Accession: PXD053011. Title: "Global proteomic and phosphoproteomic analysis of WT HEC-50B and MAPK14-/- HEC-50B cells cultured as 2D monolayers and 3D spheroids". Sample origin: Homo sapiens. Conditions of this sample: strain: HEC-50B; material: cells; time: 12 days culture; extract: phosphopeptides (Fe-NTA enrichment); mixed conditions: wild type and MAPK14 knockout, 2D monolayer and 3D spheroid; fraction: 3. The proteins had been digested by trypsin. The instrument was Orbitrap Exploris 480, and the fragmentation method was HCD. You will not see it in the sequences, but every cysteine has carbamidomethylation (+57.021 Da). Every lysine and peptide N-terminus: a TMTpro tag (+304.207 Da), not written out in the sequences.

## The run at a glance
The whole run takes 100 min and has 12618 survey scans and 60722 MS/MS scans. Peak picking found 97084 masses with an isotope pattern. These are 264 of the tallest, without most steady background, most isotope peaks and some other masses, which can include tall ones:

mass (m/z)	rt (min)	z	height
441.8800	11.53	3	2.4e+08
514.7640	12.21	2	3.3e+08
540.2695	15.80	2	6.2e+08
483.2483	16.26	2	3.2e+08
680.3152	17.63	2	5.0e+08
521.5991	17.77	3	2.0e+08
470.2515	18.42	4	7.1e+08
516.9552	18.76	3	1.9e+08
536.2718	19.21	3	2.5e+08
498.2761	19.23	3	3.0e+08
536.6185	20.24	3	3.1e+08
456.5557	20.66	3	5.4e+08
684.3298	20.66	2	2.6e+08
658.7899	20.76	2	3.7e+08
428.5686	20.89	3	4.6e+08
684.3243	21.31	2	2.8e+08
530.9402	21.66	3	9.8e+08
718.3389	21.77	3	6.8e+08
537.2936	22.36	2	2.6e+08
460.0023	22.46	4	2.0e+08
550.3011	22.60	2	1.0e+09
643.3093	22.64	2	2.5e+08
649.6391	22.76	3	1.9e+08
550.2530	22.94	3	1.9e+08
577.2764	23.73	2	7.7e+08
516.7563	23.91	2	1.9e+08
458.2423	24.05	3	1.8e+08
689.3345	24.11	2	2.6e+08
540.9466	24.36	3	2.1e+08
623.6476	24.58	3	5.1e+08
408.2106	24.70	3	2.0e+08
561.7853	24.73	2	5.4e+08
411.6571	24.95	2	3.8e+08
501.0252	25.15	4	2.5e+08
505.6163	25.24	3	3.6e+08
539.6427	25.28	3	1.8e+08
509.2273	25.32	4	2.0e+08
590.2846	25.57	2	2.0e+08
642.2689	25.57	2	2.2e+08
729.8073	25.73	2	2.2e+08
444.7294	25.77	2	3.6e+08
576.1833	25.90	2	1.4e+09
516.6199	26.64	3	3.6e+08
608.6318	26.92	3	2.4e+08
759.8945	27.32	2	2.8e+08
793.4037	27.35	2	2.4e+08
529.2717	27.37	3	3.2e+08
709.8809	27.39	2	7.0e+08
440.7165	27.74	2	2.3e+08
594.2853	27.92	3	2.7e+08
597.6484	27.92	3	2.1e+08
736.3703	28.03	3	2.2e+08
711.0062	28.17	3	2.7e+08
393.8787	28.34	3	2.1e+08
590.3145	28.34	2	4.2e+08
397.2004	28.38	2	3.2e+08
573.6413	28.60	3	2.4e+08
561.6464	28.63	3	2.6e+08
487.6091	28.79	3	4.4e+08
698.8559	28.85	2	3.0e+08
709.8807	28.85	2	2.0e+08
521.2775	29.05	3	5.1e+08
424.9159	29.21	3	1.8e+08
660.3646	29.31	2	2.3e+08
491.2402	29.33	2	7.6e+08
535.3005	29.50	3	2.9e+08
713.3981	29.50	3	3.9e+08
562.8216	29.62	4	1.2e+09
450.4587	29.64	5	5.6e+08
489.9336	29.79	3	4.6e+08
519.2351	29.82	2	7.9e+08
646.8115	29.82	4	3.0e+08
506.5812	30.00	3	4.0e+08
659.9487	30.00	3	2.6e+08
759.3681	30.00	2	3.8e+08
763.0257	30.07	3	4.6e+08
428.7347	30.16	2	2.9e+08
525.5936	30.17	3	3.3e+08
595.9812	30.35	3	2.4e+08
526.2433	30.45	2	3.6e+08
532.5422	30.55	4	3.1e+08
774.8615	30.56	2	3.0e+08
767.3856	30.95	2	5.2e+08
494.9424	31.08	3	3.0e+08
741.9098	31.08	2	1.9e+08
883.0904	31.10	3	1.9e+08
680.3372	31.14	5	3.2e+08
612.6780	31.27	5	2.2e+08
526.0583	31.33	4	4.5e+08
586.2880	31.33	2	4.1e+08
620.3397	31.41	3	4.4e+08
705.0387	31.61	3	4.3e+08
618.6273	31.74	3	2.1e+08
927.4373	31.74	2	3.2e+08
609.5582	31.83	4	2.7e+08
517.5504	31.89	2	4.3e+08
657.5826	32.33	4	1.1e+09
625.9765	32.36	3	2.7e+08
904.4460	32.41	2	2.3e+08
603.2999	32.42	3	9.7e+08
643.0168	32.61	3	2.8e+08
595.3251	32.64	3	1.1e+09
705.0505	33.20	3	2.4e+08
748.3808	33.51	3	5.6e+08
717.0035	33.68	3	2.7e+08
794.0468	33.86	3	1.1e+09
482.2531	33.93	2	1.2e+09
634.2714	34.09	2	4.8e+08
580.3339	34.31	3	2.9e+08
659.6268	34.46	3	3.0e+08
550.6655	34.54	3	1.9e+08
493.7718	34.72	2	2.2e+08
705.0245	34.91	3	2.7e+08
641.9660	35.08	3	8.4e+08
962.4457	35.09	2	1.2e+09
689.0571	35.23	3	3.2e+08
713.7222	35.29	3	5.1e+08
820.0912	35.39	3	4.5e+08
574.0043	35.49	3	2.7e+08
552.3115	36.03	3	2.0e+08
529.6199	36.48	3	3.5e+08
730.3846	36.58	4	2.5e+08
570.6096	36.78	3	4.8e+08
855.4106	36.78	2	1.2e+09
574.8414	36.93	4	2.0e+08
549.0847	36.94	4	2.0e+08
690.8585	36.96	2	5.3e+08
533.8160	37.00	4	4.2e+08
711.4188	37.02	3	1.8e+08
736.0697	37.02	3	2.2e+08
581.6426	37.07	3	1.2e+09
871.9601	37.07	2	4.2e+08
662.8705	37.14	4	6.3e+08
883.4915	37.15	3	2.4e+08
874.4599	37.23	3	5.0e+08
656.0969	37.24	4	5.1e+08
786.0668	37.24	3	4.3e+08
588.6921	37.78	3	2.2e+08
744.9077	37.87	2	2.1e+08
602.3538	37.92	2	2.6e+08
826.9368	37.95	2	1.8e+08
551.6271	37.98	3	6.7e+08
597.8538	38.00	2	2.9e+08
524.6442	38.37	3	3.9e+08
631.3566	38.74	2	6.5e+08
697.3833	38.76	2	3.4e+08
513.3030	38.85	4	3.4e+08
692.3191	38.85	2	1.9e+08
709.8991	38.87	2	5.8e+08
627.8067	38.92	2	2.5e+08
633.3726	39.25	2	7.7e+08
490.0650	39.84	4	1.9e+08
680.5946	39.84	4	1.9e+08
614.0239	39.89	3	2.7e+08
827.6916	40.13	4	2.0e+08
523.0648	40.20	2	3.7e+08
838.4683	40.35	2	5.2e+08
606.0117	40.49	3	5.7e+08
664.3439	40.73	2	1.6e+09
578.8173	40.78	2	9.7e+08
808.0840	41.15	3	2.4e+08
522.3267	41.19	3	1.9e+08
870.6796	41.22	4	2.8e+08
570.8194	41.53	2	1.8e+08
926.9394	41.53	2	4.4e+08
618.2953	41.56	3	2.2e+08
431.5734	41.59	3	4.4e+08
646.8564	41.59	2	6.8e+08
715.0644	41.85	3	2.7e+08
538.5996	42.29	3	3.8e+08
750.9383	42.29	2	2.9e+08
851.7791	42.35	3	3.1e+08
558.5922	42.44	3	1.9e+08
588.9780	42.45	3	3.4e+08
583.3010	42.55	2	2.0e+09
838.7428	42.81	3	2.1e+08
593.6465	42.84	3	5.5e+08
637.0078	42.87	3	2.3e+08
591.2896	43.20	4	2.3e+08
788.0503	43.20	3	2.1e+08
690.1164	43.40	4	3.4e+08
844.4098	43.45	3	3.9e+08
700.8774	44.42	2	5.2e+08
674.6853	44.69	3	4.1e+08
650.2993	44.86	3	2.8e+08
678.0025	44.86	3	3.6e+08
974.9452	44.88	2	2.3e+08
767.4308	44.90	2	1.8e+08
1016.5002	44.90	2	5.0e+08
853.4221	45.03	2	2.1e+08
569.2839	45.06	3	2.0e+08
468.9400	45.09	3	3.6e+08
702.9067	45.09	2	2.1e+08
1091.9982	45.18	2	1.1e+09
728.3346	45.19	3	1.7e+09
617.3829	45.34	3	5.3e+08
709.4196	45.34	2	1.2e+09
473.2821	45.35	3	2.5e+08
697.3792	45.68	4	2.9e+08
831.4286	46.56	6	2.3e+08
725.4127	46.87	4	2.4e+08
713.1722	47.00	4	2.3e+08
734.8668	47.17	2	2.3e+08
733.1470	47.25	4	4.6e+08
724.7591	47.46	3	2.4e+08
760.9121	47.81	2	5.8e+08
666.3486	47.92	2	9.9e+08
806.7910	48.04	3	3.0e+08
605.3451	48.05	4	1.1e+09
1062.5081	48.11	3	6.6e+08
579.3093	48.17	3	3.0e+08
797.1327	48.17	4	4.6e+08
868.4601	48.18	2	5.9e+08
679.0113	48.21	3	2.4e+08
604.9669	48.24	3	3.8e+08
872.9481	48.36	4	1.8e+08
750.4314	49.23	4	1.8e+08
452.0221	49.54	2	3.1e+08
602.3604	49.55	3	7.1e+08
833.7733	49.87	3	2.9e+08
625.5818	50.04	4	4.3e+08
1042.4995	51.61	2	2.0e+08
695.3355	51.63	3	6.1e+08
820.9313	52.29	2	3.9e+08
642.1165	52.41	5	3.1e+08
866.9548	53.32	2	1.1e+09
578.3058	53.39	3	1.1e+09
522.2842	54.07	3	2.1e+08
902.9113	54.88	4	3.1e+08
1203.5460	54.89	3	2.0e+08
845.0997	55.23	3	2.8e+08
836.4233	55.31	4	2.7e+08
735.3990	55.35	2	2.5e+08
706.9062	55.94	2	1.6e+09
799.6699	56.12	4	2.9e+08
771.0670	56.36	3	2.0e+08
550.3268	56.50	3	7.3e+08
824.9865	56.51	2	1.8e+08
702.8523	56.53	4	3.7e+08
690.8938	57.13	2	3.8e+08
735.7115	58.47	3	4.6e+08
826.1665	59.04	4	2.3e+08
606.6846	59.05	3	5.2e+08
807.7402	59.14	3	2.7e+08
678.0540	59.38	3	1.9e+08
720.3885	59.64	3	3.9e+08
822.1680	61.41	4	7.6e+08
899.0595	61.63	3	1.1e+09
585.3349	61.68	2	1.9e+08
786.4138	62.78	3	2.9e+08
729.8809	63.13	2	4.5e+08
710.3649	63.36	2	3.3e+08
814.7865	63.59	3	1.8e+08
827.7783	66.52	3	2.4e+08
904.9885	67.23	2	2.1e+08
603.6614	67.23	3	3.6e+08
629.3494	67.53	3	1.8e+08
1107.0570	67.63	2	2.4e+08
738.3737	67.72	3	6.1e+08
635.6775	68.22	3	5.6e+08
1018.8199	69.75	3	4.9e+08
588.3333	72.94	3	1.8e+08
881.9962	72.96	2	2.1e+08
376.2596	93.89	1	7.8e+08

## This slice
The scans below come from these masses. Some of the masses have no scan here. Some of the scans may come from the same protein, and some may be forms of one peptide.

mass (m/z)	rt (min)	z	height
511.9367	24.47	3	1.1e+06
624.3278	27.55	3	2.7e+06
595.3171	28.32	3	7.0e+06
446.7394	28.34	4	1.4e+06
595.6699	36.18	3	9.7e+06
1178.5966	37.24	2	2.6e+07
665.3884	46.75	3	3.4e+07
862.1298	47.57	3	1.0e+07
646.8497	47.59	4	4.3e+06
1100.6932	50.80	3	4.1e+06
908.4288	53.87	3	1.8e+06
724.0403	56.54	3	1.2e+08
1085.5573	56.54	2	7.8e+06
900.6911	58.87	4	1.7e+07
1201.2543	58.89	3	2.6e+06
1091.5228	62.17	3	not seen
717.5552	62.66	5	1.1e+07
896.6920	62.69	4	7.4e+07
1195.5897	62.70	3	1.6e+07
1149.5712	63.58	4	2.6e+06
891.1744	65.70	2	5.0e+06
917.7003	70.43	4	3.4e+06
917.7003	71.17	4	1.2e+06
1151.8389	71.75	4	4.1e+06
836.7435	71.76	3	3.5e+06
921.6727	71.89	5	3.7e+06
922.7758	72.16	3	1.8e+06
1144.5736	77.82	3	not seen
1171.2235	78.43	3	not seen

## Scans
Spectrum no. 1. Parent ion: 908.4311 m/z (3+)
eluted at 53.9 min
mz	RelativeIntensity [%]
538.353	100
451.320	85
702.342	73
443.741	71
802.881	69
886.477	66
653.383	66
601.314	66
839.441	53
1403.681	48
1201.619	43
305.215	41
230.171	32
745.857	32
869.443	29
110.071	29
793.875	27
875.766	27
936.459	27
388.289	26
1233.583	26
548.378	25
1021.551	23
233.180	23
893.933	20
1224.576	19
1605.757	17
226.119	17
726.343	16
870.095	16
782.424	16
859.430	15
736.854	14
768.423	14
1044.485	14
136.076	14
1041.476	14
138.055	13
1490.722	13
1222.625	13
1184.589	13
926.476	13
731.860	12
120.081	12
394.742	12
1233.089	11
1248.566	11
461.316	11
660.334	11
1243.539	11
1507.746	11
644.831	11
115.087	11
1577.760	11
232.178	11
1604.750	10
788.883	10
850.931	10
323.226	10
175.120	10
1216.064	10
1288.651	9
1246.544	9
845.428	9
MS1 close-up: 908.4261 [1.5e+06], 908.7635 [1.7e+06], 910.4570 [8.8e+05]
Best hit: RFYDLSDSDSNLS(ph)GEDSK, probability 95%
Annotated peaks:
mz,ion
451.320,y1 +K
538.353,y2 +S
653.383,y3 +D
782.424,y4 +E
839.441,y5 +G
1233.583,y8 +NLS(ph)
461.316,b1 +R
886.477,b4 +FYD
443.741,b4^2+
1201.619,b7 +LSD
601.314,b7^2+
1288.651,b8 +S
644.831,b8^2+
1403.681,b9 +D
702.342,b9^2+
1490.722,b10 +S
745.857,b10^2+
1604.750,b11 +N
802.881,b11^2+
859.430,b12^2+ +L
1021.551,y7-98
1222.625,y9-98
869.443,b4-17
1184.589,b7-17
736.854,b10-18^2+
793.875,b11-18^2+
893.933,b13-98^2+
1044.485,b16-98^2+
875.766,p-98^3+
120.081,imm F
136.076,imm Y
305.215,whole tag
1605.757,b11 iso1

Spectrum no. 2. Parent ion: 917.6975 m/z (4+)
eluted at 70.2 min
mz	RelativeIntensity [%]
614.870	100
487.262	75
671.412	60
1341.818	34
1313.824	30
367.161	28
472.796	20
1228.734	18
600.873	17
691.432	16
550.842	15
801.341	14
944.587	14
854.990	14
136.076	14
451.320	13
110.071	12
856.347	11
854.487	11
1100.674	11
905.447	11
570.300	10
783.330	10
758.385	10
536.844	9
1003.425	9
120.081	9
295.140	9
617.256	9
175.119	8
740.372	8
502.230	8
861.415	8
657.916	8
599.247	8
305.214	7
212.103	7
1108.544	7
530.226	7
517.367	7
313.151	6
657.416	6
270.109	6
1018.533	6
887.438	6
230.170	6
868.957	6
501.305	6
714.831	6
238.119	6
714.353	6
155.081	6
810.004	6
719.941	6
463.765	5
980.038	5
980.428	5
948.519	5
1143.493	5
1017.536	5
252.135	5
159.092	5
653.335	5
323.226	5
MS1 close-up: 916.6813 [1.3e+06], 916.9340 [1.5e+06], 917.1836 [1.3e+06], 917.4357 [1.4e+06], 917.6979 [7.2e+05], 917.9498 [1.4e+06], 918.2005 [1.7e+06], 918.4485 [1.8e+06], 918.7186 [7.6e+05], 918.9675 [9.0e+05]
Best hit: RVVLGDGVQLPPGDYSTT(ph)PGGTLFSTT(ph)PGGTR, probability 45% / RVVLGDGVQLPPGDYS(ph)TTPGGTLFSTT(ph)PGGTR, probability 15% / RVVLGDGVQLPPGDYST(ph)TPGGTLFSTT(ph)PGGTR, probability 10% / RVVLGDGVQLPPGDY(ph)STTPGGTLFSTT(ph)PGGTR, probability 10% / other, probability 20%
The peaks do not settle the modification site.
Annotated peaks, assuming the first:
mz,ion
175.119,y1 +R
487.262,y5
1003.425,y9
714.831,y14^2+
944.587,b6
472.796,b6^2+
501.305,b7^2+ +G
1100.674,b8 +V
550.842,b8^2+
1228.734,b9 +Q
614.870,b9^2+
1341.818,b10 +L
671.412,b10^2+
719.941,b11^2+ +P
854.487,b14^2+ +PGD
570.300,y6-98
758.385,y8-98
905.447,y9-98
1018.533,y10-98
1313.824,a10
155.081,internal PG
212.103,internal PGG
252.135,internal PPG
270.109,internal PGD
313.151,internal PGGT
367.161,internal PPGD
530.226,internal PPGDY
617.256,internal PPGDYS
120.081,imm F
136.076,imm Y
305.214,whole tag
854.990,b14^2+ iso1

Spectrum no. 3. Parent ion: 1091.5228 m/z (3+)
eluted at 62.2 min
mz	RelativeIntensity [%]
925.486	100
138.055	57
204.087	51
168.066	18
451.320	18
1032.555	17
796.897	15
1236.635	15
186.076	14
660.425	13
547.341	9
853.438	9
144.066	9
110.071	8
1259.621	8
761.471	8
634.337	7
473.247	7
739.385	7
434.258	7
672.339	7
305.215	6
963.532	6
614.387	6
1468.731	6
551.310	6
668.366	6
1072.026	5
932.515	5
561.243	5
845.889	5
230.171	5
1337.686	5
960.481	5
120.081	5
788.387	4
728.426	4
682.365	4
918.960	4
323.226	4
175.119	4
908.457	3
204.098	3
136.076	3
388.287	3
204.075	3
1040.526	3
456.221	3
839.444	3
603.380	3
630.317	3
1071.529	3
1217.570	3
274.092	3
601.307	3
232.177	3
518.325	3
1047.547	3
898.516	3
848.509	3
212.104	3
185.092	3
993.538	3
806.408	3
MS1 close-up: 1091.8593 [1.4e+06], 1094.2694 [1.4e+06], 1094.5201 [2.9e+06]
Best hit: ELLTSDS(ph)PPHNDIMTPVDPGVAQPNSR isolated at M+1, probability 99%
Annotated peaks:
mz,ion
175.119,y1 +R
473.247,y4 +PNS
601.307,y5 +Q
672.339,y6 +A
925.486,y9 +PGV
1040.526,y10 +D
1236.635,y12 +PV
1337.686,y13 +T
1468.731,y14 +M
1071.529,y20^2+
434.258,b1 +E
547.341,b2 +L
660.425,b3 +L
761.471,b4 +T
848.509,b5 +S
963.532,b6 +D
845.889,b12^2+
456.221,y4-17
908.457,y9-17
1032.555,b7-98
682.365,b10-98^2+
739.385,b11-98^2+
796.897,b12-98^2+
853.438,b13-98^2+
918.960,b14-98^2+
212.104,internal PN
561.243,internal PPHND
110.071,imm H
305.215,whole tag
1072.026,y20^2+ iso1

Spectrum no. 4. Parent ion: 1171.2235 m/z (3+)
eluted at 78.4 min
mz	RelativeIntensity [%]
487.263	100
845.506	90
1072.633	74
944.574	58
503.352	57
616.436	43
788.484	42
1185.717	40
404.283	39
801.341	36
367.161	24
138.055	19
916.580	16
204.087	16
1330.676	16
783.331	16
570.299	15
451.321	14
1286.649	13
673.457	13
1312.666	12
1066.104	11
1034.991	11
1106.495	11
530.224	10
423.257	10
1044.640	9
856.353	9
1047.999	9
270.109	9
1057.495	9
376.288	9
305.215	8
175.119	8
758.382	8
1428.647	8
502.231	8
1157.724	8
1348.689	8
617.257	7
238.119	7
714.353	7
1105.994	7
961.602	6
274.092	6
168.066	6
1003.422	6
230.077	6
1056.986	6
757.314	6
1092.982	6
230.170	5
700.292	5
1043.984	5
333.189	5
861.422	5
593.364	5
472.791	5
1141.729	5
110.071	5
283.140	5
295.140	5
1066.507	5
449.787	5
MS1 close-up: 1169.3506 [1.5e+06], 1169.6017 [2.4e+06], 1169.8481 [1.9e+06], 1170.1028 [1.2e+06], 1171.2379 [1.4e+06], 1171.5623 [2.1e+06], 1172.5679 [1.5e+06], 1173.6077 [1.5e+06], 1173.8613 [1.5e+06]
Best hit: VVLGDGVQLPPGDYSTT(ph)PGGTLFSTT(ph)PGGTR, probability 40% / VVLGDGVQLPPGDY(ph)STTPGGTLFSTT(ph)PGGTR, probability 20% / VVLGDGVQLPPGDYS(ph)TTPGGTLFSTT(ph)PGGTR, probability 20% / VVLGDGVQLPPGDYST(ph)TPGGTLFSTT(ph)PGGTR, probability 10% / other, probability 10%
The peaks do not settle the modification site.
Annotated peaks, assuming the first:
mz,ion
175.119,y1 +R
333.189,y3 +GT
487.263,y5 +PG
856.353,y8 +STT(ph)
1003.422,y9 +F
1428.647,y14
404.283,b1 +V
503.352,b2 +V
616.436,b3 +L
673.457,b4 +G
788.484,b5 +D
845.506,b6 +G
944.574,b7 +V
1072.633,b8 +Q
1185.717,b9 +L
570.299,y6-98
758.382,y8-98
1330.676,y14-98
376.288,a1
916.580,a7
1044.640,a8
1157.724,a9
230.077,internal GDG
270.109,internal PGD
367.161,internal PPGD
530.224,internal PPGDY
617.257,internal PPGDYS
305.215,whole tag

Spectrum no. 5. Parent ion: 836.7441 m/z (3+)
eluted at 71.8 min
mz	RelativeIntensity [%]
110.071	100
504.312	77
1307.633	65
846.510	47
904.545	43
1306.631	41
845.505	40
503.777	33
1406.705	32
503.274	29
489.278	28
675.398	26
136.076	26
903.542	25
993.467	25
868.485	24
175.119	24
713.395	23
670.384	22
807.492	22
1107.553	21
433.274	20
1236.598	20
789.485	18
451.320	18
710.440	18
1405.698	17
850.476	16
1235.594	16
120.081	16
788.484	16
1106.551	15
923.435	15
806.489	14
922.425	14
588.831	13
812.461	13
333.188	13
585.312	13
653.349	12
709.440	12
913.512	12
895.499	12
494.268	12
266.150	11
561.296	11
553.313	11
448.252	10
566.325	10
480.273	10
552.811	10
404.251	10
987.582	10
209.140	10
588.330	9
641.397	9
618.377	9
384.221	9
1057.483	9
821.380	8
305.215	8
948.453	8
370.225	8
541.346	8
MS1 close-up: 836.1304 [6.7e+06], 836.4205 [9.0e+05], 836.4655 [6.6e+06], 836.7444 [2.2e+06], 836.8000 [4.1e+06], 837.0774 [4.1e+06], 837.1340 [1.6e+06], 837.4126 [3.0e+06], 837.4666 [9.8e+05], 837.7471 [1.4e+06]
Best hit: GAAPS(ph)PTHVAELATMEVESAR, probability 99%
Annotated peaks:
mz,ion
175.119,y1 +R
333.188,y3 +SA
561.296,y5 +VE
821.380,y7 +ME
922.425,y8 +T
993.467,y9 +A
1106.551,y10 +L
1235.594,y11 +E
1306.631,y12 +A
1405.698,y13 +V
433.274,b2 +GA
504.312,b3 +A
670.384,b5-98
868.485,b7-98
948.453,b7-18
503.274,b8-98^2+
552.811,b9-98^2+
588.330,b10-98^2+
110.071,imm H
305.215,whole tag
503.777,b8-98^2+ iso1
553.313,b9-98^2+ iso1
588.831,b10-98^2+ iso1
923.435,y8 iso1
1236.598,y11 iso1
1307.633,y12 iso1

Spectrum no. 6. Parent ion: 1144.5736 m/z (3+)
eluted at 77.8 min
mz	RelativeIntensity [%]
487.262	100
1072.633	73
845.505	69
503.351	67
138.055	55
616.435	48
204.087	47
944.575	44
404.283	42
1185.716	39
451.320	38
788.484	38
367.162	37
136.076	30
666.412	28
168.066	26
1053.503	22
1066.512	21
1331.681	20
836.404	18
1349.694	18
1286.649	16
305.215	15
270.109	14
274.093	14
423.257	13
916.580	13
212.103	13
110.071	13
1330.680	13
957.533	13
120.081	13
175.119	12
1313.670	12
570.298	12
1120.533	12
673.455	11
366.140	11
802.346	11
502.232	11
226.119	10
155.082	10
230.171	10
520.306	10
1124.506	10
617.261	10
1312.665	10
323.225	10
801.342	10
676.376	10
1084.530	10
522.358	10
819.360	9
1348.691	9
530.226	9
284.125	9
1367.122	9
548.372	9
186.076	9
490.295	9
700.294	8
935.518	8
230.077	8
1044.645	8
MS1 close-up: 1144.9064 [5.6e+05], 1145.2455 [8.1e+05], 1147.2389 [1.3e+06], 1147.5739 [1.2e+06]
Best hit: VVLGDGVQLPPGDYSTTPGGTLFSTT(ph)PGGTR, probability 65% / VVLGDGVQLPPGDYSTTPGGTLFS(ph)TTPGGTR, probability 5% / VVLGDGVQLPPGDYSTT(ph)PGGTLFSTTPGGTR, probability 5% / other, probability 25%
The peaks do not settle the modification site.
Annotated peaks, assuming the first:
mz,ion
175.119,y1 +R
487.262,y5
404.283,b1 +V
503.351,b2 +V
616.435,b3 +L
673.455,b4 +G
788.484,b5 +D
845.505,b6 +G
944.575,b7 +V
1072.633,b8 +Q
1185.716,b9 +L
570.298,y6-98
1330.680,y14-98
916.580,a7
155.082,internal PG
212.103,internal PGG
230.077,internal GDG
270.109,internal PGD
367.162,internal PPGD
530.226,internal PPGDY
617.261,internal PPGDYS
120.081,imm F
136.076,imm Y
305.215,whole tag
1331.681,y14-98 iso1

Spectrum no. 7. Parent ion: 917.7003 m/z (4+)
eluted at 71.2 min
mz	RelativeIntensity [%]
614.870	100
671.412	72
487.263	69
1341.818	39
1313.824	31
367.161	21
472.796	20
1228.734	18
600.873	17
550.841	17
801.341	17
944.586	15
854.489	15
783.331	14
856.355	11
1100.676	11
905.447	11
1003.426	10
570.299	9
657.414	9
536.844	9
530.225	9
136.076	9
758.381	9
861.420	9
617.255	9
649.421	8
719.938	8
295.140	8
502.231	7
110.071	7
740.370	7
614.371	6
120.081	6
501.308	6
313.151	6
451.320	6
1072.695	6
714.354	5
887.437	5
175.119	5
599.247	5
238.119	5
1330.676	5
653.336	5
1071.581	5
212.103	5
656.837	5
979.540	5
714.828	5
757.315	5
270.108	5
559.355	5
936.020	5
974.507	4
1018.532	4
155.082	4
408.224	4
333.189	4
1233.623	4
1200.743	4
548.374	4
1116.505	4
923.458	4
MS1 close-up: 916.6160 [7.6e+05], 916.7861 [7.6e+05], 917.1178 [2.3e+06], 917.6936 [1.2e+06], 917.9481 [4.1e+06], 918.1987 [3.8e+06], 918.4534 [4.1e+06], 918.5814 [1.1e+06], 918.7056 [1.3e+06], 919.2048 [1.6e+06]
Best hit: RVVLGDGVQLPPGDYSTT(ph)PGGTLFSTT(ph)PGGTR, probability 75% / RVVLGDGVQLPPGDYST(ph)TPGGTLFSTT(ph)PGGTR, probability 15% / RVVLGDGVQLPPGDYS(ph)TTPGGTLFSTT(ph)PGGTR, probability 5%
The peaks do not settle the modification site.
Annotated peaks, assuming the first:
mz,ion
175.119,y1 +R
333.189,y3 +GT
487.263,y5 +PG
856.355,y8 +STT(ph)
1003.426,y9 +F
1116.505,y10 +L
714.828,y14^2+
944.586,b6
472.796,b6^2+
501.308,b7^2+ +G
1100.676,b8 +V
550.841,b8^2+
1228.734,b9 +Q
614.870,b9^2+
1341.818,b10 +L
671.412,b10^2+
719.938,b11^2+ +P
854.489,b14^2+ +PGD
936.020,b15^2+ +Y
979.540,b16^2+ +S
570.299,y6-98
758.381,y8-98
905.447,y9-98
1018.532,y10-98
1233.623,y13-98
1330.676,y14-98
1071.581,b18-98^2+
1200.743,a9
1313.824,a10
155.082,internal PG
212.103,internal PGG
270.108,internal PGD
313.151,internal PGGT
367.161,internal PPGD
530.225,internal PPGDY
617.255,internal PPGDYS
120.081,imm F
136.076,imm Y

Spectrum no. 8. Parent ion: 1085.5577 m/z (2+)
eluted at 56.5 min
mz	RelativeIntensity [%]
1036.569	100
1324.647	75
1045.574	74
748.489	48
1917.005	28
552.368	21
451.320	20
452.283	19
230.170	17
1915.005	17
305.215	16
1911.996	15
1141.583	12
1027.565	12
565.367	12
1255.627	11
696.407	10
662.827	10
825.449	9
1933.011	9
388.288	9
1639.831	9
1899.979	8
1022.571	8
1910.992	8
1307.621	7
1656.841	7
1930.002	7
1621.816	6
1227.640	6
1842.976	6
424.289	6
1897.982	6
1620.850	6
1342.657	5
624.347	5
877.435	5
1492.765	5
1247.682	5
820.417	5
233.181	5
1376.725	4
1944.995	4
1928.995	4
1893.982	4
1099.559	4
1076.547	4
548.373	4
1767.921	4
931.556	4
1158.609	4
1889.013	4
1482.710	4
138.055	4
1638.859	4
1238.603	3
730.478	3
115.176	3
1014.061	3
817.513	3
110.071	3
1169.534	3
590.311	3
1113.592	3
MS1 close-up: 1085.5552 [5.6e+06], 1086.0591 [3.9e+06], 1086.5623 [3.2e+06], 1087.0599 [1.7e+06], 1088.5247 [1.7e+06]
Best hit: FLMECRNS(ph)PVTK, probability 99%
Annotated peaks:
mz,ion
451.320,y1 +K
552.368,y2 +T
748.489,y4 +PV
452.283,b1 +F
565.367,b2 +L
696.407,b3 +M
825.449,b4 +E
1141.583,b6 +CR
1255.627,b7 +N
730.478,y4-18
817.513,y5-98
931.556,y6-98
1247.682,y8-98
624.347,y8-98^2+
1376.725,y9-98
1620.850,y11-98
1238.603,b7-17
1324.647,b8-98
662.827,b8-98^2+
1621.816,b11-98
424.289,a1
1113.592,a6
1036.569,p-98^2+
1076.547,p-18^2+
305.215,whole tag

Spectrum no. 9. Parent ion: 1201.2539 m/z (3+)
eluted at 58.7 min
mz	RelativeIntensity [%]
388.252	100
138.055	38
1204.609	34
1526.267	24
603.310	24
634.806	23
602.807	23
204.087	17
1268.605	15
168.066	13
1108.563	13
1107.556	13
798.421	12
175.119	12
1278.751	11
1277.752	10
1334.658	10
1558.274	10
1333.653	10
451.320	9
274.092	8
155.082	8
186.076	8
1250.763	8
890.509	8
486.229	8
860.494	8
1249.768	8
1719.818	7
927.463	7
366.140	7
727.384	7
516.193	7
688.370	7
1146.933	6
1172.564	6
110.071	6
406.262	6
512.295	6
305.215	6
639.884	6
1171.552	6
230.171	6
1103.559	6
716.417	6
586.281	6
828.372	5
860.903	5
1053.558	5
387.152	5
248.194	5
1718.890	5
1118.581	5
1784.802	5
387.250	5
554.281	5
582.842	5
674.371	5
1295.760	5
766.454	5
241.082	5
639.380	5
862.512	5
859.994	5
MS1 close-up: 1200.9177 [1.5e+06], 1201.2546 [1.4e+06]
Best hit: T(ph)PPRDLPTIPGVTSPSSDEPPM(ox)EASQSHLR isolated at M+2, probability 85% / other, probability 15%
Annotated peaks:
mz,ion
175.119,y1 +R
512.295,y4 +SHL
727.384,y6 +SQ
798.421,y7 +A
927.463,y8 +E
1171.552,y10 +PM(ox)
586.281,y10^2+
1268.605,y11 +P
634.806,y11^2+
486.229,b1 +T(ph)
688.370,b9^2+
1107.556,y10-64
554.281,y10-64^2+
1204.609,y11-64
602.807,y11-64^2+
1333.653,y12-64
582.842,b8-98^2+
1277.752,b9-98
639.380,b9-98^2+
716.417,b11-98^2+
859.994,b14-98^2+
387.152,internal PSSD
516.193,internal PSSDE
110.071,imm H
305.215,whole tag
603.310,y11-64^2+ iso1
639.884,b9-98^2+ iso1
860.494,b14-98^2+ iso1
1108.563,y10-64 iso1
1172.564,y10 iso1
1278.751,b9-98 iso1
1334.658,y12-64 iso1

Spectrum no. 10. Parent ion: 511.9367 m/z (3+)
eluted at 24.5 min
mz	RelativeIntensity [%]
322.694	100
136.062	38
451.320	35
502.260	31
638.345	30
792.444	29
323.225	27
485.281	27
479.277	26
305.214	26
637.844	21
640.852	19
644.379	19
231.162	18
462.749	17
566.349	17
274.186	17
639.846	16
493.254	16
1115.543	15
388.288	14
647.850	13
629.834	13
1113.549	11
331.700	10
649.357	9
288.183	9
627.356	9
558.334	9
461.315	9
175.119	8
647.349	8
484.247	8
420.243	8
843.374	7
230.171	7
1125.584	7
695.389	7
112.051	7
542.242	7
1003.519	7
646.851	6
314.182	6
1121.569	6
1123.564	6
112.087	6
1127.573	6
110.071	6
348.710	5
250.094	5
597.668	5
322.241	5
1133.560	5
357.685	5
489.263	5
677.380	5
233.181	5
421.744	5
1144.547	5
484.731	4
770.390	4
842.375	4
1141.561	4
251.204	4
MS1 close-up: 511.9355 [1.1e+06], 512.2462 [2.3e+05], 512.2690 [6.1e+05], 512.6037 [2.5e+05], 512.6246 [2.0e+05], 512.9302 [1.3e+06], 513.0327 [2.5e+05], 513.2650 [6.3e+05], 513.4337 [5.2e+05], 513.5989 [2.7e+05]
Best hit: RNS(ph)PEDK, probability 99%
Annotated peaks:
mz,ion
451.320,y1 +K
566.349,y2 +D
695.389,y3 +E
792.444,y4 +P
461.315,b1 +R
231.162,b1^2+
288.183,b2^2+ +N
484.731,b5^2+ +S(ph)PE
542.242,b6^2+ +D
677.380,y3-18
558.334,b2-17
644.379,b3-98
322.694,b3-98^2+
493.254,b6-98^2+
479.277,p-98^3+
112.087,imm R-17
305.214,whole tag

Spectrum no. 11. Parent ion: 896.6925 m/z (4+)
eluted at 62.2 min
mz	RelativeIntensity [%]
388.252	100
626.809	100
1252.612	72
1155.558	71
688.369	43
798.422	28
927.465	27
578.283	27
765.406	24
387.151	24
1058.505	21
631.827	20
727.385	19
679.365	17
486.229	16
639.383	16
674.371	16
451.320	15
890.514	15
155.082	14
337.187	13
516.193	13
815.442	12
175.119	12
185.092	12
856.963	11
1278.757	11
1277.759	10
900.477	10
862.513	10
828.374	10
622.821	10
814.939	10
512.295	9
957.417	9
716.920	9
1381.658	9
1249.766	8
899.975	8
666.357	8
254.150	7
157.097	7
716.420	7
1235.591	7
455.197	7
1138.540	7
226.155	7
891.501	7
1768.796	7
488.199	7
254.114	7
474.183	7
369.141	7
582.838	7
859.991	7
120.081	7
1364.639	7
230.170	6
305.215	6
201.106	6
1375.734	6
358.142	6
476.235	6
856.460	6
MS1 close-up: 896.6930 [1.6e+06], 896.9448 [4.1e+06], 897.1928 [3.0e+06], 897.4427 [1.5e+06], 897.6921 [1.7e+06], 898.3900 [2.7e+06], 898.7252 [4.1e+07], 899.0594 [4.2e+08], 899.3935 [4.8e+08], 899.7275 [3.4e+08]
Best hit: T(ph)PPRDLPTIPGVTSPSSDEPPMEASQSHLR, probability 99%
Annotated peaks:
mz,ion
175.119,y1 +R
512.295,y4 +SHL
727.385,y6 +SQ
798.422,y7 +A
927.465,y8 +E
1058.505,y9 +M
1155.558,y10 +P
578.283,y10^2+
1252.612,y11 +P
626.809,y11^2+
1381.658,y12 +E
486.229,b1 +T(ph)
476.235,b5^2+
631.827,b8^2+ +LPT
1375.734,b9 +I
688.369,b9^2+
765.406,b11^2+ +PG
814.939,b12^2+ +V
1138.540,y10-17
1235.591,y11-17
1364.639,y12-17
582.838,b8-98^2+
622.821,b8-18^2+
1277.759,b9-98
639.383,b9-98^2+
679.365,b9-18^2+
716.420,b11-98^2+
856.460,b13-18^2+
859.991,b14-98^2+
899.975,b14-18^2+
155.082,internal PG
157.097,internal GV
185.092,internal SP
254.150,internal PGV
358.142,internal PME
387.151,internal PSSD
455.197,internal EPPM
516.193,internal PSSDE
305.215,whole tag
716.920,b11-98^2+ iso1
815.442,b12^2+ iso1
856.963,b13-18^2+ iso1
900.477,b14-18^2+ iso1
1278.757,b9-98 iso1

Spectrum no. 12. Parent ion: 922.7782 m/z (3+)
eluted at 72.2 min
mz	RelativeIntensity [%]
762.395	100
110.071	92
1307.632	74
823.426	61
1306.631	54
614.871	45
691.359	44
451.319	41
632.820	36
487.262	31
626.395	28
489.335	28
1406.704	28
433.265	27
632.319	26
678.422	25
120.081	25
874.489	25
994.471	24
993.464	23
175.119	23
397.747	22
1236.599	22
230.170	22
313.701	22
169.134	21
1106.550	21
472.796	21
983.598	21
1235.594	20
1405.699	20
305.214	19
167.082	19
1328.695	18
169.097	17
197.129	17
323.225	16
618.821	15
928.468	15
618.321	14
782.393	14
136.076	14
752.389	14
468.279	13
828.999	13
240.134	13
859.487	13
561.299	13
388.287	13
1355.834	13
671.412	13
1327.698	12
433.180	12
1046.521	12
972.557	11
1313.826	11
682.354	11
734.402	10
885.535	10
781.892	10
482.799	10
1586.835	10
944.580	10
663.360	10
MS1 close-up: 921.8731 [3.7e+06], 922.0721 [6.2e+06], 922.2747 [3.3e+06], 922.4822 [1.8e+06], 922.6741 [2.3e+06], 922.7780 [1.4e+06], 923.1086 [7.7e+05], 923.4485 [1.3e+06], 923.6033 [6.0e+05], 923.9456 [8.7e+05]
Against scan 5, this peptide measures about 258.10 Da heavier. Shared peaks include scan 5's y1, y5, y9, y10, y11, y12 and y13.
Best hit: EEGAAPS(ph)PTHVAELATMEVESAR, probability 80% / EEGAAPSPT(ph)HVAELATMEVESAR, probability 10%
The peaks do not settle the modification site.
Annotated peaks, assuming the first:
mz,ion
175.119,y1 +R
561.299,y5
993.464,y9
1106.550,y10 +L
1235.594,y11 +E
1306.631,y12 +A
1405.699,y13 +V
691.359,b4
762.395,b5 +A
928.468,b7-98
632.319,b10-98^2+
781.892,b13-98^2+
663.360,a4
734.402,a5
240.134,internal AAP
110.071,imm H
305.214,whole tag
632.820,b10-98^2+ iso1
782.393,b13-98^2+ iso1
994.471,y9 iso1
1236.599,y11 iso1
1307.632,y12 iso1
1406.704,y13 iso1

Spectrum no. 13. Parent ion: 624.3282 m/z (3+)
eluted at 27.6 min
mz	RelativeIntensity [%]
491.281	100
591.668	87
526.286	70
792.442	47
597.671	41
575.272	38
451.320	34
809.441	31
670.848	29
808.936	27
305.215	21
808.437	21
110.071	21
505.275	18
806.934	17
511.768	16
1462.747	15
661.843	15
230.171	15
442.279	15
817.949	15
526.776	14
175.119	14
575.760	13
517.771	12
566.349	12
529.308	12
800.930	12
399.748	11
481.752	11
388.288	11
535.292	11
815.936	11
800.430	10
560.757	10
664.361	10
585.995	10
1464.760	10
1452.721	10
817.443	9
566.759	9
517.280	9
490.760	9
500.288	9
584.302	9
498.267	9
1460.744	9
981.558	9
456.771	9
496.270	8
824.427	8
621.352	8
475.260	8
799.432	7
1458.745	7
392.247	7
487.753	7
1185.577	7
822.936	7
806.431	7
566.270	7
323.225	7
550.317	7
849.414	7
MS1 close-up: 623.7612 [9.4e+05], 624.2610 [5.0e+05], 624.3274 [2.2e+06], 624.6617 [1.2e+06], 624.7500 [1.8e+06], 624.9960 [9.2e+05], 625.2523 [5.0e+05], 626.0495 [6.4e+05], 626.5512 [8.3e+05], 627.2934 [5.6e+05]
Compared with scan 10, this peptide measures about 337.17 Da heavier. Shared peaks include that scan's y1, y2 and y4. Moved by the same mass, divided by the ion's charge: that scan's b1^2+ to 399.748 (b4^2+ here), b2^2+ to 456.771 (b5^2+ here).
Best hit: SHLRNS(ph)PEDK, probability 99%
Annotated peaks:
mz,ion
451.320,y1 +K
566.349,y2 +D
792.442,y4 +PE
392.247,b1 +S
529.308,b2 +H
399.748,b4^2+ +LR
456.771,b5^2+ +N
981.558,b6-98
491.281,b6-98^2+
661.843,b9-98^2+
591.668,p-98^3+
110.071,imm H
305.215,whole tag

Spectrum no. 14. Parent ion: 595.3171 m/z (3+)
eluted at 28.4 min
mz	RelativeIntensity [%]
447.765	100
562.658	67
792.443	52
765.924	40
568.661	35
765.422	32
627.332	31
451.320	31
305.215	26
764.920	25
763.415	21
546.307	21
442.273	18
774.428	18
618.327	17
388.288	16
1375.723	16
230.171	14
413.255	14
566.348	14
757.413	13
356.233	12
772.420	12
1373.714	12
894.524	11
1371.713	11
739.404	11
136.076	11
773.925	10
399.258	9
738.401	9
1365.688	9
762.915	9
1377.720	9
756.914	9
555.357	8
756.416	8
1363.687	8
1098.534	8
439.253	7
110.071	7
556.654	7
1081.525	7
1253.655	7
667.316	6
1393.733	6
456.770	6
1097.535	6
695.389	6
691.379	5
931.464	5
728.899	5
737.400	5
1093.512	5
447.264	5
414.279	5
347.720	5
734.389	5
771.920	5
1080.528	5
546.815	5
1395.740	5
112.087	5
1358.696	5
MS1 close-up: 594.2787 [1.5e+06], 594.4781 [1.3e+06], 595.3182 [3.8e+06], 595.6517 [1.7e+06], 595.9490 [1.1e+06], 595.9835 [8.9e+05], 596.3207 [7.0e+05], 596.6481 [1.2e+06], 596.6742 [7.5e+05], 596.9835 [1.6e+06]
Compared with scan 13, the neutral mass is about 87.03 Da lighter. The peaks in common include that scan's y1, y2 and y4. Shifted by that mass, divided by the ion's charge: that scan's b2 to 442.273 (b1 here), b4^2+ to 356.233 (b3^2+ here), b5^2+ to 413.255 (b4^2+ here).
Best hit: HLRNS(ph)PEDK, probability 99%
Annotated peaks:
mz,ion
451.320,y1 +K
566.348,y2 +D
695.389,y3 +E
792.443,y4 +P
442.273,b1 +H
555.357,b2 +L
356.233,b3^2+ +R
413.255,b4^2+ +N
667.316,b8^2+
774.428,y4-18
347.720,b3-17^2+
894.524,b5-98
447.765,b5-98^2+
618.327,b8-98^2+
414.279,a1
562.658,p-98^3+
110.071,imm H
112.087,imm R-17
305.215,whole tag

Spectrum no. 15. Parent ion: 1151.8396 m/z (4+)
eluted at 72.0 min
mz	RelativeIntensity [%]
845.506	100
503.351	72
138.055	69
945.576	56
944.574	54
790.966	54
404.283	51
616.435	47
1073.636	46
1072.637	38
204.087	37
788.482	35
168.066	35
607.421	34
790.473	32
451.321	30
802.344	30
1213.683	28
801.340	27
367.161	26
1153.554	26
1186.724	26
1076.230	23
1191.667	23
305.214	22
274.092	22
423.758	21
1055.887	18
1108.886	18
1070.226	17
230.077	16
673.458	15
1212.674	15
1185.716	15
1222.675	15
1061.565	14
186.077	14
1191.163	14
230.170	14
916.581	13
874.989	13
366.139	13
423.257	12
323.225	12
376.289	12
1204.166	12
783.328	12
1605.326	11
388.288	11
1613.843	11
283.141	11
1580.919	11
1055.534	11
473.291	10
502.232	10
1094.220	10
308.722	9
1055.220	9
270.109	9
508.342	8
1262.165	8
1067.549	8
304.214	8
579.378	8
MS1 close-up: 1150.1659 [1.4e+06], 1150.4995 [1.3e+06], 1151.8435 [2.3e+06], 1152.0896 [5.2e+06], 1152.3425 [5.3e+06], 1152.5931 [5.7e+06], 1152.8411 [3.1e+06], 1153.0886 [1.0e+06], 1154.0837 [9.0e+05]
Best hit: VVLGDGVQLPPGDYSTT(ph)PGGTLFSTT(ph)PGGTRIIYDRK, probability 10% / VVLGDGVQLPPGDYS(ph)TT(ph)PGGTLFSTTPGGTRIIYDRK, probability 10% / VVLGDGVQLPPGDYSTT(ph)PGGTLFS(ph)TTPGGTRIIYDRK, probability 5% / VVLGDGVQLPPGDYS(ph)TTPGGTLFSTT(ph)PGGTRIIYDRK, probability 5% / other, probability 70%
The peaks do not settle the modification site.
Annotated peaks, assuming the first:
mz,ion
451.321,y1 +K
607.421,y2 +R
304.214,y2^2+
790.473,y11^2+
404.283,b1 +V
503.351,b2 +V
616.435,b3 +L
673.458,b4 +G
788.482,b5 +D
845.506,b6 +G
944.574,b7 +V
1072.637,b8 +Q
1185.716,b9 +L
376.289,a1
916.581,a7
230.077,internal GDG
270.109,internal PGD
367.161,internal PPGD
305.214,whole tag
945.576,b7 iso1
1073.636,b8 iso1

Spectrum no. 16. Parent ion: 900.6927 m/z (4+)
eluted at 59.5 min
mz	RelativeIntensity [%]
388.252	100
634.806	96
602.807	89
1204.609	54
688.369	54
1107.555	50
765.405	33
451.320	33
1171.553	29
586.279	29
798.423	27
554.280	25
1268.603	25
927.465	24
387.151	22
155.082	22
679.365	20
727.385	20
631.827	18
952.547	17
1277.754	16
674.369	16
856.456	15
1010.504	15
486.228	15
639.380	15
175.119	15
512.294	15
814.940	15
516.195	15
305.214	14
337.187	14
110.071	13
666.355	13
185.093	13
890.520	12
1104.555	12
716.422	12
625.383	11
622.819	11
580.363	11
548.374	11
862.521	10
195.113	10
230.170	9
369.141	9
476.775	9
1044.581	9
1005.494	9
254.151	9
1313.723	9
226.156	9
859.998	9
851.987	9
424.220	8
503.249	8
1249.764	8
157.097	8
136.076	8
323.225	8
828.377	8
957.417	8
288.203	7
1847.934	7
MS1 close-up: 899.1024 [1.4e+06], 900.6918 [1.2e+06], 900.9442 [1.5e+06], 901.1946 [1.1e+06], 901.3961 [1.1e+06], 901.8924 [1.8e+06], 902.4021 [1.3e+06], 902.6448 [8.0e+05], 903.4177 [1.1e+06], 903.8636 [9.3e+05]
Against scan 11, this peptide measures about 16.00 Da heavier. Recurring here: that scan's b9^2+, b11^2+, b12^2+, y1, y4, y6, y7 and y8. Moved by the same mass, divided by the ion's charge: scan 11's y10 to 1171.553, y10^2+ to 586.279, y11 to 1268.603, y11^2+ to 634.806.
Best hit: T(ph)PPRDLPTIPGVTSPSSDEPPM(ox)EASQSHLR, probability 90%
Annotated peaks:
mz,ion
175.119,y1 +R
288.203,y2 +L
512.294,y4 +SH
727.385,y6 +SQ
798.423,y7 +A
927.465,y8 +E
1171.553,y10 +PM(ox)
586.279,y10^2+
1268.603,y11 +P
634.806,y11^2+
486.228,b1 +T(ph)
631.827,b8^2+
688.369,b9^2+ +I
765.405,b11^2+ +PG
814.940,b12^2+ +V
1010.504,y9-64
1107.555,y10-64
554.280,y10-64^2+
1204.609,y11-64
602.807,y11-64^2+
622.819,b8-18^2+
1277.754,b9-98
639.380,b9-98^2+
679.365,b9-18^2+
716.422,b11-98^2+
856.456,b13-18^2+
859.998,b14-98^2+
155.082,internal PG
157.097,internal GV
185.093,internal SP
195.113,internal PP
254.151,internal PGV
387.151,internal PSSD
516.195,internal PSSDE
110.071,imm H
305.214,whole tag

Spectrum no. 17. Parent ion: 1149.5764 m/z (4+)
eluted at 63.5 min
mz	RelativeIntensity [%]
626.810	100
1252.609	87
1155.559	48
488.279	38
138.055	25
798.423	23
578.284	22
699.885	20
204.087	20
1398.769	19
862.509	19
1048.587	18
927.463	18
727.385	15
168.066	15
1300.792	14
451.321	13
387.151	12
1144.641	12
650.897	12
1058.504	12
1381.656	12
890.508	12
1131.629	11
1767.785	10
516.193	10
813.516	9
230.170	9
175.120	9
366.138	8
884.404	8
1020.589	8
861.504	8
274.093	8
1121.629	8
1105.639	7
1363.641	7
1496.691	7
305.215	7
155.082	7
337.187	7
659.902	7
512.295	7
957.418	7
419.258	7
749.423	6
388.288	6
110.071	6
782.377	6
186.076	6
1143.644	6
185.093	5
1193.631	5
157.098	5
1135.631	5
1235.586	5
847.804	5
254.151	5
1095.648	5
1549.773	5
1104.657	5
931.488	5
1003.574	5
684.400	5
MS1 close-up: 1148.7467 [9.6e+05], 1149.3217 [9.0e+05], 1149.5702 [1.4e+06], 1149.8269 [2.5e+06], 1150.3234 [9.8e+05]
Best hit: NS(ph)PVTKT(ph)PPRDLPTIPGVTSPSSDEPPMEASQSHLR isolated at M+1, probability 75% / NS(ph)PVT(ph)KTPPRDLPTIPGVTSPSSDEPPMEASQSHLR isolated at M+1, probability 5% / NS(ph)PVTKTPPRDLPTIPGVTS(ph)PSSDEPPMEASQSHLR isolated at M+1, probability 5%
The peaks do not settle the modification site.
Annotated peaks, assuming the first:
mz,ion
175.120,y1 +R
512.295,y4 +SHL
727.385,y6 +SQ
798.423,y7 +A
927.463,y8 +E
1058.504,y9 +M
1155.559,y10 +P
578.284,y10^2+
1252.609,y11 +P
626.810,y11^2+
1381.656,y12 +E
1496.691,y13 +D
1767.785,y16 +PSS
884.404,y16^2+
419.258,b1 +N
782.377,b4 +S(ph)PV
1193.631,b15^2+
1235.586,y11-17
1363.641,y12-18
488.279,b2-98
684.400,b4-98
1398.769,b7-98
699.885,b7-98^2+
1144.641,b15-98^2+
155.082,internal PG
157.098,internal GV
185.093,internal SP
254.151,internal PGV
387.151,internal PSSD
516.193,internal PSSDE
110.071,imm H
305.215,whole tag

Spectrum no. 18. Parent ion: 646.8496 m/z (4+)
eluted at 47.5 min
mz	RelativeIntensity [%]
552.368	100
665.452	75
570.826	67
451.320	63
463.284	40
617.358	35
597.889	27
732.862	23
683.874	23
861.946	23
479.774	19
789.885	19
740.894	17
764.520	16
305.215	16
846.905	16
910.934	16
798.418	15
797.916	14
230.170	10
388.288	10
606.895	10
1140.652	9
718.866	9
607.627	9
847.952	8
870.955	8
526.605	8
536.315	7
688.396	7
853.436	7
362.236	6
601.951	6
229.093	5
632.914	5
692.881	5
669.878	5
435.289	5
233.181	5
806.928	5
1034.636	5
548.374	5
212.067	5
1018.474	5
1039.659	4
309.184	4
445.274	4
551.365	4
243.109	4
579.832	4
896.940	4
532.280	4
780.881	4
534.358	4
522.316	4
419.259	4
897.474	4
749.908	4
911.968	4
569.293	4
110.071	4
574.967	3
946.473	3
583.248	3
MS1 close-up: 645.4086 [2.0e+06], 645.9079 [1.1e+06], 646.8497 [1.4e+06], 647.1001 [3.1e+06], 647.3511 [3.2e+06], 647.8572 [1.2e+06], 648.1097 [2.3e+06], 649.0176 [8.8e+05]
Best hit: GTPGAGGRLS(ph)PENNQVLTK, probability 99%
Annotated peaks:
mz,ion
451.320,y1 +K
552.368,y2 +T
665.452,y3 +L
764.520,y4 +V
362.236,b1 +G
463.284,b2 +T
617.358,b4 +PG
688.396,b5 +A
479.774,b8^2+ +GGR
536.315,b9^2+ +L
732.862,b12^2+ +S(ph)PE
789.885,b13^2+ +N
846.905,b14^2+ +N
910.934,b15^2+ +Q
534.358,y2-18
911.968,y13-17^2+
445.274,b2-18
1140.652,b10-98
570.826,b10-98^2+
683.874,b12-98^2+
740.894,b13-98^2+
780.881,b13-18^2+
797.916,b14-98^2+
861.946,b15-98^2+
435.289,a2
229.093,internal NN
243.109,internal NQ
583.248,internal PENNQ
305.215,whole tag
798.418,b14-98^2+ iso1

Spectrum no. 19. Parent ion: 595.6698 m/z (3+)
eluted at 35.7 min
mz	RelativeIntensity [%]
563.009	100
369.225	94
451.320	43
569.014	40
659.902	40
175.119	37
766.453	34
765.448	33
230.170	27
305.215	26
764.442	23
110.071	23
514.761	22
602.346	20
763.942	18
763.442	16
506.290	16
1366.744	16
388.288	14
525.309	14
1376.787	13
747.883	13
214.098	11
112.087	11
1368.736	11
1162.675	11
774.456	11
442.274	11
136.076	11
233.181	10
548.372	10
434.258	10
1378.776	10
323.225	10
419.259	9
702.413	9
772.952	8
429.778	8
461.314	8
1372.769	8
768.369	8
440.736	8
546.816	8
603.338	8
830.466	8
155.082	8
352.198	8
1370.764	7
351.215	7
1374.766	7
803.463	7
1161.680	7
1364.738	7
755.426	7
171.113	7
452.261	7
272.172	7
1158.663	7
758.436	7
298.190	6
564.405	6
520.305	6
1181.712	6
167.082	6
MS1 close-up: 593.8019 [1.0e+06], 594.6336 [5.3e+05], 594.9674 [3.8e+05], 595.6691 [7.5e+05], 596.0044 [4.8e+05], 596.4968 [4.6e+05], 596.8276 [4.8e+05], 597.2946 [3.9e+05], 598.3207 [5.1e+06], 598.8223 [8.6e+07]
Best hit: NSPVTKT(ph)PPR, probability 99%
Annotated peaks:
mz,ion
175.119,y1 +R
272.172,y2 +P
369.225,y3 +P
1366.744,y9
419.259,b1 +N
506.290,b2 +S
603.338,b3 +P
702.413,b4 +V
803.463,b5 +T
351.215,y3-18
352.198,y3-17
452.261,y4-98
659.902,b7-98^2+
563.009,p-98^3+
112.087,imm R-17
305.215,whole tag

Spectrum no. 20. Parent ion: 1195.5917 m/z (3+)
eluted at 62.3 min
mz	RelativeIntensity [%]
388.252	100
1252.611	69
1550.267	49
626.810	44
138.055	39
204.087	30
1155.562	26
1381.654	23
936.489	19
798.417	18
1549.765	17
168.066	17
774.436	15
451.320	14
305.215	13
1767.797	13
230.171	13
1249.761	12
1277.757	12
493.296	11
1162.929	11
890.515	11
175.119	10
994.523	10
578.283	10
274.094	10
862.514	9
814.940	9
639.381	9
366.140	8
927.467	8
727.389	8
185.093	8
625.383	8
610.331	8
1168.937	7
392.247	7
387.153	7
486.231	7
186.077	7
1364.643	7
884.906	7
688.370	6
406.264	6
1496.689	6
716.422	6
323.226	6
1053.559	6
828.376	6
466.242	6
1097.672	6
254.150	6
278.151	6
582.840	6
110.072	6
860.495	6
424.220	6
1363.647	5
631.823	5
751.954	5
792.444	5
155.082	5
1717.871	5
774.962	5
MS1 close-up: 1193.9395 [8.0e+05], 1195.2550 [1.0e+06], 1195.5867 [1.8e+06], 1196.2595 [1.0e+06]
Best hit: T(ph)PPRDLPTIPGVTSPSSDEPPMEASQSHLR isolated at M+1, probability 90%
Annotated peaks:
mz,ion
175.119,y1 +R
727.389,y6
798.417,y7 +A
927.467,y8 +E
1155.562,y10 +PM
578.283,y10^2+
1252.611,y11 +P
626.810,y11^2+
1381.654,y12 +E
1496.689,y13 +D
1767.797,y16 +PSS
1549.765,y29^2+
486.231,b1 +T(ph)
631.823,b8^2+
688.370,b9^2+ +I
814.940,b12^2+ +PGV
1363.647,y12-18
582.840,b8-98^2+
1277.757,b9-98
639.381,b9-98^2+
716.422,b11-98^2+
254.150,internal PGV
387.153,internal PSSD
466.242,internal PPRD
110.072,imm H
305.215,whole tag
1364.643,y12-18 iso1
1550.267,y29^2+ iso1

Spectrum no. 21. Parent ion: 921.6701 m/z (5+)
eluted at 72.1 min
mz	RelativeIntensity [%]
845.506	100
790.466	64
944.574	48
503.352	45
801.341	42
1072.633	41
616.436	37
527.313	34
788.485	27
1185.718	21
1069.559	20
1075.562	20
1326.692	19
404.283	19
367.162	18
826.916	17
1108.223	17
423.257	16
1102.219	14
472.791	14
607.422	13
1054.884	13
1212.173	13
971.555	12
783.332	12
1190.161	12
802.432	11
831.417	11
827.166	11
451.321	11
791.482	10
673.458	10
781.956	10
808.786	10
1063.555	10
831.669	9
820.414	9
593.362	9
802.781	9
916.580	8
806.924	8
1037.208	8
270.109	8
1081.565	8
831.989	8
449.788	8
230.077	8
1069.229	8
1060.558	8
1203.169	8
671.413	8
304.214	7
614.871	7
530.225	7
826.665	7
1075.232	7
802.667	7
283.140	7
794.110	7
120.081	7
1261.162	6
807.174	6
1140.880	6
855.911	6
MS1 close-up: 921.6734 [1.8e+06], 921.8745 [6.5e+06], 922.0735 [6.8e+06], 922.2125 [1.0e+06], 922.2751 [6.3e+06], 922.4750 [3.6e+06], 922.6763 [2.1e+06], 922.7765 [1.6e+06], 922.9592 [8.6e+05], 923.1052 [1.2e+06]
Best hit: VVLGDGVQLPPGDYSTT(ph)PGGTLFSTT(ph)PGGTRIIYDRK, probability 50% / VVLGDGVQLPPGDYS(ph)TTPGGTLFSTT(ph)PGGTRIIYDRK, probability 15% / VVLGDGVQLPPGDYST(ph)TPGGTLFSTT(ph)PGGTRIIYDRK, probability 5% / VVLGDGVQLPPGDY(ph)STTPGGTLFSTT(ph)PGGTRIIYDRK, probability 5% / other, probability 25%
The peaks do not settle the modification site.
Annotated peaks, assuming the first:
mz,ion
451.321,y1 +K
607.422,y2 +R
304.214,y2^2+
790.466,y11^2+
527.313,y11^3+
1261.162,y20^2+
404.283,b1 +V
503.352,b2 +V
616.436,b3 +L
673.458,b4 +G
788.485,b5 +D
845.506,b6 +G
944.574,b7 +V
1072.633,b8 +Q
1185.718,b9 +L
781.956,y11-17^2+
831.989,y12-98^2+
1212.173,y20-98^2+
916.580,a7
230.077,internal GDG
270.109,internal PGD
367.162,internal PPGD
530.225,internal PPGDY
120.081,imm F

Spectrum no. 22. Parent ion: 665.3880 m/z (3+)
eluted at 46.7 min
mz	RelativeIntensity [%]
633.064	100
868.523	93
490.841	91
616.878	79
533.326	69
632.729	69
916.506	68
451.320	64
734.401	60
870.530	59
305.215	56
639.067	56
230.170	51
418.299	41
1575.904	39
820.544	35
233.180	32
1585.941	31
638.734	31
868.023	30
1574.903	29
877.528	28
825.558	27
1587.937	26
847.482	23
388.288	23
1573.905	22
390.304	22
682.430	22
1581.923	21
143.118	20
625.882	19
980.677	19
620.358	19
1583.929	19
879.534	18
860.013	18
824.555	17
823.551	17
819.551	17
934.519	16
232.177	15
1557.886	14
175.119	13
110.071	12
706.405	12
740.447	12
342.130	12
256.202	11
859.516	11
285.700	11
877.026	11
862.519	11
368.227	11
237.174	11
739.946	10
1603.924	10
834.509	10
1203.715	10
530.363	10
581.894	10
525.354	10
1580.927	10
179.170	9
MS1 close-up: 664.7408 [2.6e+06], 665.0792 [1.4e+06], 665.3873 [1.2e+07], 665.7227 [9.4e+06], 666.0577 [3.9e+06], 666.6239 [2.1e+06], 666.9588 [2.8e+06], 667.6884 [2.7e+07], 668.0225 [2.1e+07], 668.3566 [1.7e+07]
Best hit: IDSNIS(ph)PKK, probability 99%
Annotated peaks:
mz,ion
451.320,y1 +K
980.677,y3 +PK
490.841,y3^2+
418.299,b1 +I
533.326,b2 +D
620.358,b3 +S
734.401,b4 +N
847.482,b5 +I
525.354,y4-98^2+
581.894,y5-98^2+
682.430,y7-98^2+
739.946,y8-98^2+
916.506,b6-98
390.304,a1
706.405,a4
632.729,p-98^3+
305.215,whole tag
633.064,p-98^3+ iso1
740.447,y8-98^2+ iso1

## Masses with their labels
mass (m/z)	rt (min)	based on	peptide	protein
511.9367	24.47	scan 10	RNS(ph)PEDK	EIF4EBP1
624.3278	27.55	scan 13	SHLRNS(ph)PEDK	EIF4EBP1
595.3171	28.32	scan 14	HLRNS(ph)PEDK	EIF4EBP1
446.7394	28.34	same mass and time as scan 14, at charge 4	HLRNS(ph)PEDK	EIF4EBP1
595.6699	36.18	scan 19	NSPVTKT(ph)PPR	EIF4EBP1
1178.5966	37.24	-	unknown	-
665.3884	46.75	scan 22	IDSNIS(ph)PKK	ESF1
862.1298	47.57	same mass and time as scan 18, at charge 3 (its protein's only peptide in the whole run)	GTPGAGGRLS(ph)PENNQVLTK	TAF12 (rests on one peptide)
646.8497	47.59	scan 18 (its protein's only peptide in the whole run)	GTPGAGGRLS(ph)PENNQVLTK	TAF12 (rests on one peptide)
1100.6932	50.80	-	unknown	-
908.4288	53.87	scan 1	RFYDLSDSDSNLS(ph)GEDSK	ESF1
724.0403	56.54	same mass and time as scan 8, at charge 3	FLMECRNS(ph)PVTK	EIF4EBP1
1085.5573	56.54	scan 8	FLMECRNS(ph)PVTK	EIF4EBP1
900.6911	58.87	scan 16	T(ph)PPRDLPTIPGVTSPSSDEPPM(ox)EASQSHLR	EIF4EBP1
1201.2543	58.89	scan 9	T(ph)PPRDLPTIPGVTSPSSDEPPM(ox)EASQSHLR isolated at M+2	EIF4EBP1
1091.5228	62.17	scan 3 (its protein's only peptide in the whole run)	ELLTSDS(ph)PPHNDIMTPVDPGVAQPNSR isolated at M+1	FOXO1 (rests on one peptide)
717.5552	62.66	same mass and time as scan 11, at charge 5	T(ph)PPRDLPTIPGVTSPSSDEPPMEASQSHLR	EIF4EBP1
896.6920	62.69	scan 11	T(ph)PPRDLPTIPGVTSPSSDEPPMEASQSHLR	EIF4EBP1
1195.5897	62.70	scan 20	T(ph)PPRDLPTIPGVTSPSSDEPPMEASQSHLR isolated at M+1	EIF4EBP1
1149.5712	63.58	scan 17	NS(ph)PVTKT(ph)PPRDLPTIPGVTSPSSDEPPMEASQSHLR isolated at M+1 (site uncertain)	EIF4EBP1
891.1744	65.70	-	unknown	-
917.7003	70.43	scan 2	RVVLGDGVQLPPGDYSTT(ph)PGGTLFSTT(ph)PGGTR (only a guess)	EIF4EBP1, if the peptide is right
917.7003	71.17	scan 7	RVVLGDGVQLPPGDYSTT(ph)PGGTLFSTT(ph)PGGTR (site uncertain)	EIF4EBP1
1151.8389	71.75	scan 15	VVLGDGVQLPPGDYSTT(ph)PGGTLFSTT(ph)PGGTRIIYDRK (only a guess)	EIF4EBP1, if the peptide is right
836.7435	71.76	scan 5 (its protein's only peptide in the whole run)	GAAPS(ph)PTHVAELATMEVESAR	SNX15 (rests on one peptide)
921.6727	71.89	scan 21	VVLGDGVQLPPGDYSTT(ph)PGGTLFSTT(ph)PGGTRIIYDRK (uncertain)	EIF4EBP1, if the peptide is right
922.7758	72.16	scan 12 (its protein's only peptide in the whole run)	EEGAAPS(ph)PTHVAELATMEVESAR (site uncertain)	SNX15 (rests on one peptide)
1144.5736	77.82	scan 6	VVLGDGVQLPPGDYSTTPGGTLFSTT(ph)PGGTR (uncertain)	EIF4EBP1, if the peptide is right
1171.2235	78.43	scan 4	VVLGDGVQLPPGDYSTT(ph)PGGTLFSTT(ph)PGGTR (site uncertain)	EIF4EBP1

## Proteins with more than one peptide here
- Scans 1 and 22: 2 peptides of ESF1 homolog (ESF1, Q9H501). These scans cover residues 70-87 and 148-156 of its 851 residues.
- Scans 4, 7, 8, 9, 10, 11, 13, 14, 16, 17, 19 and 20: 9 peptides of Eukaryotic translation initiation factor 4E-binding protein 1 (EIF4EBP1, Q13541). These scans cover residues 20-51 and 58-105 of its 118 residues. Scans 2, 6, 15 and 21 may belong here too.
- Scans 5 and 12: 2 peptides of Sorting nexin-15 (SNX15, Q9NRS6). These scans cover residues 221-243 of its 342 residues.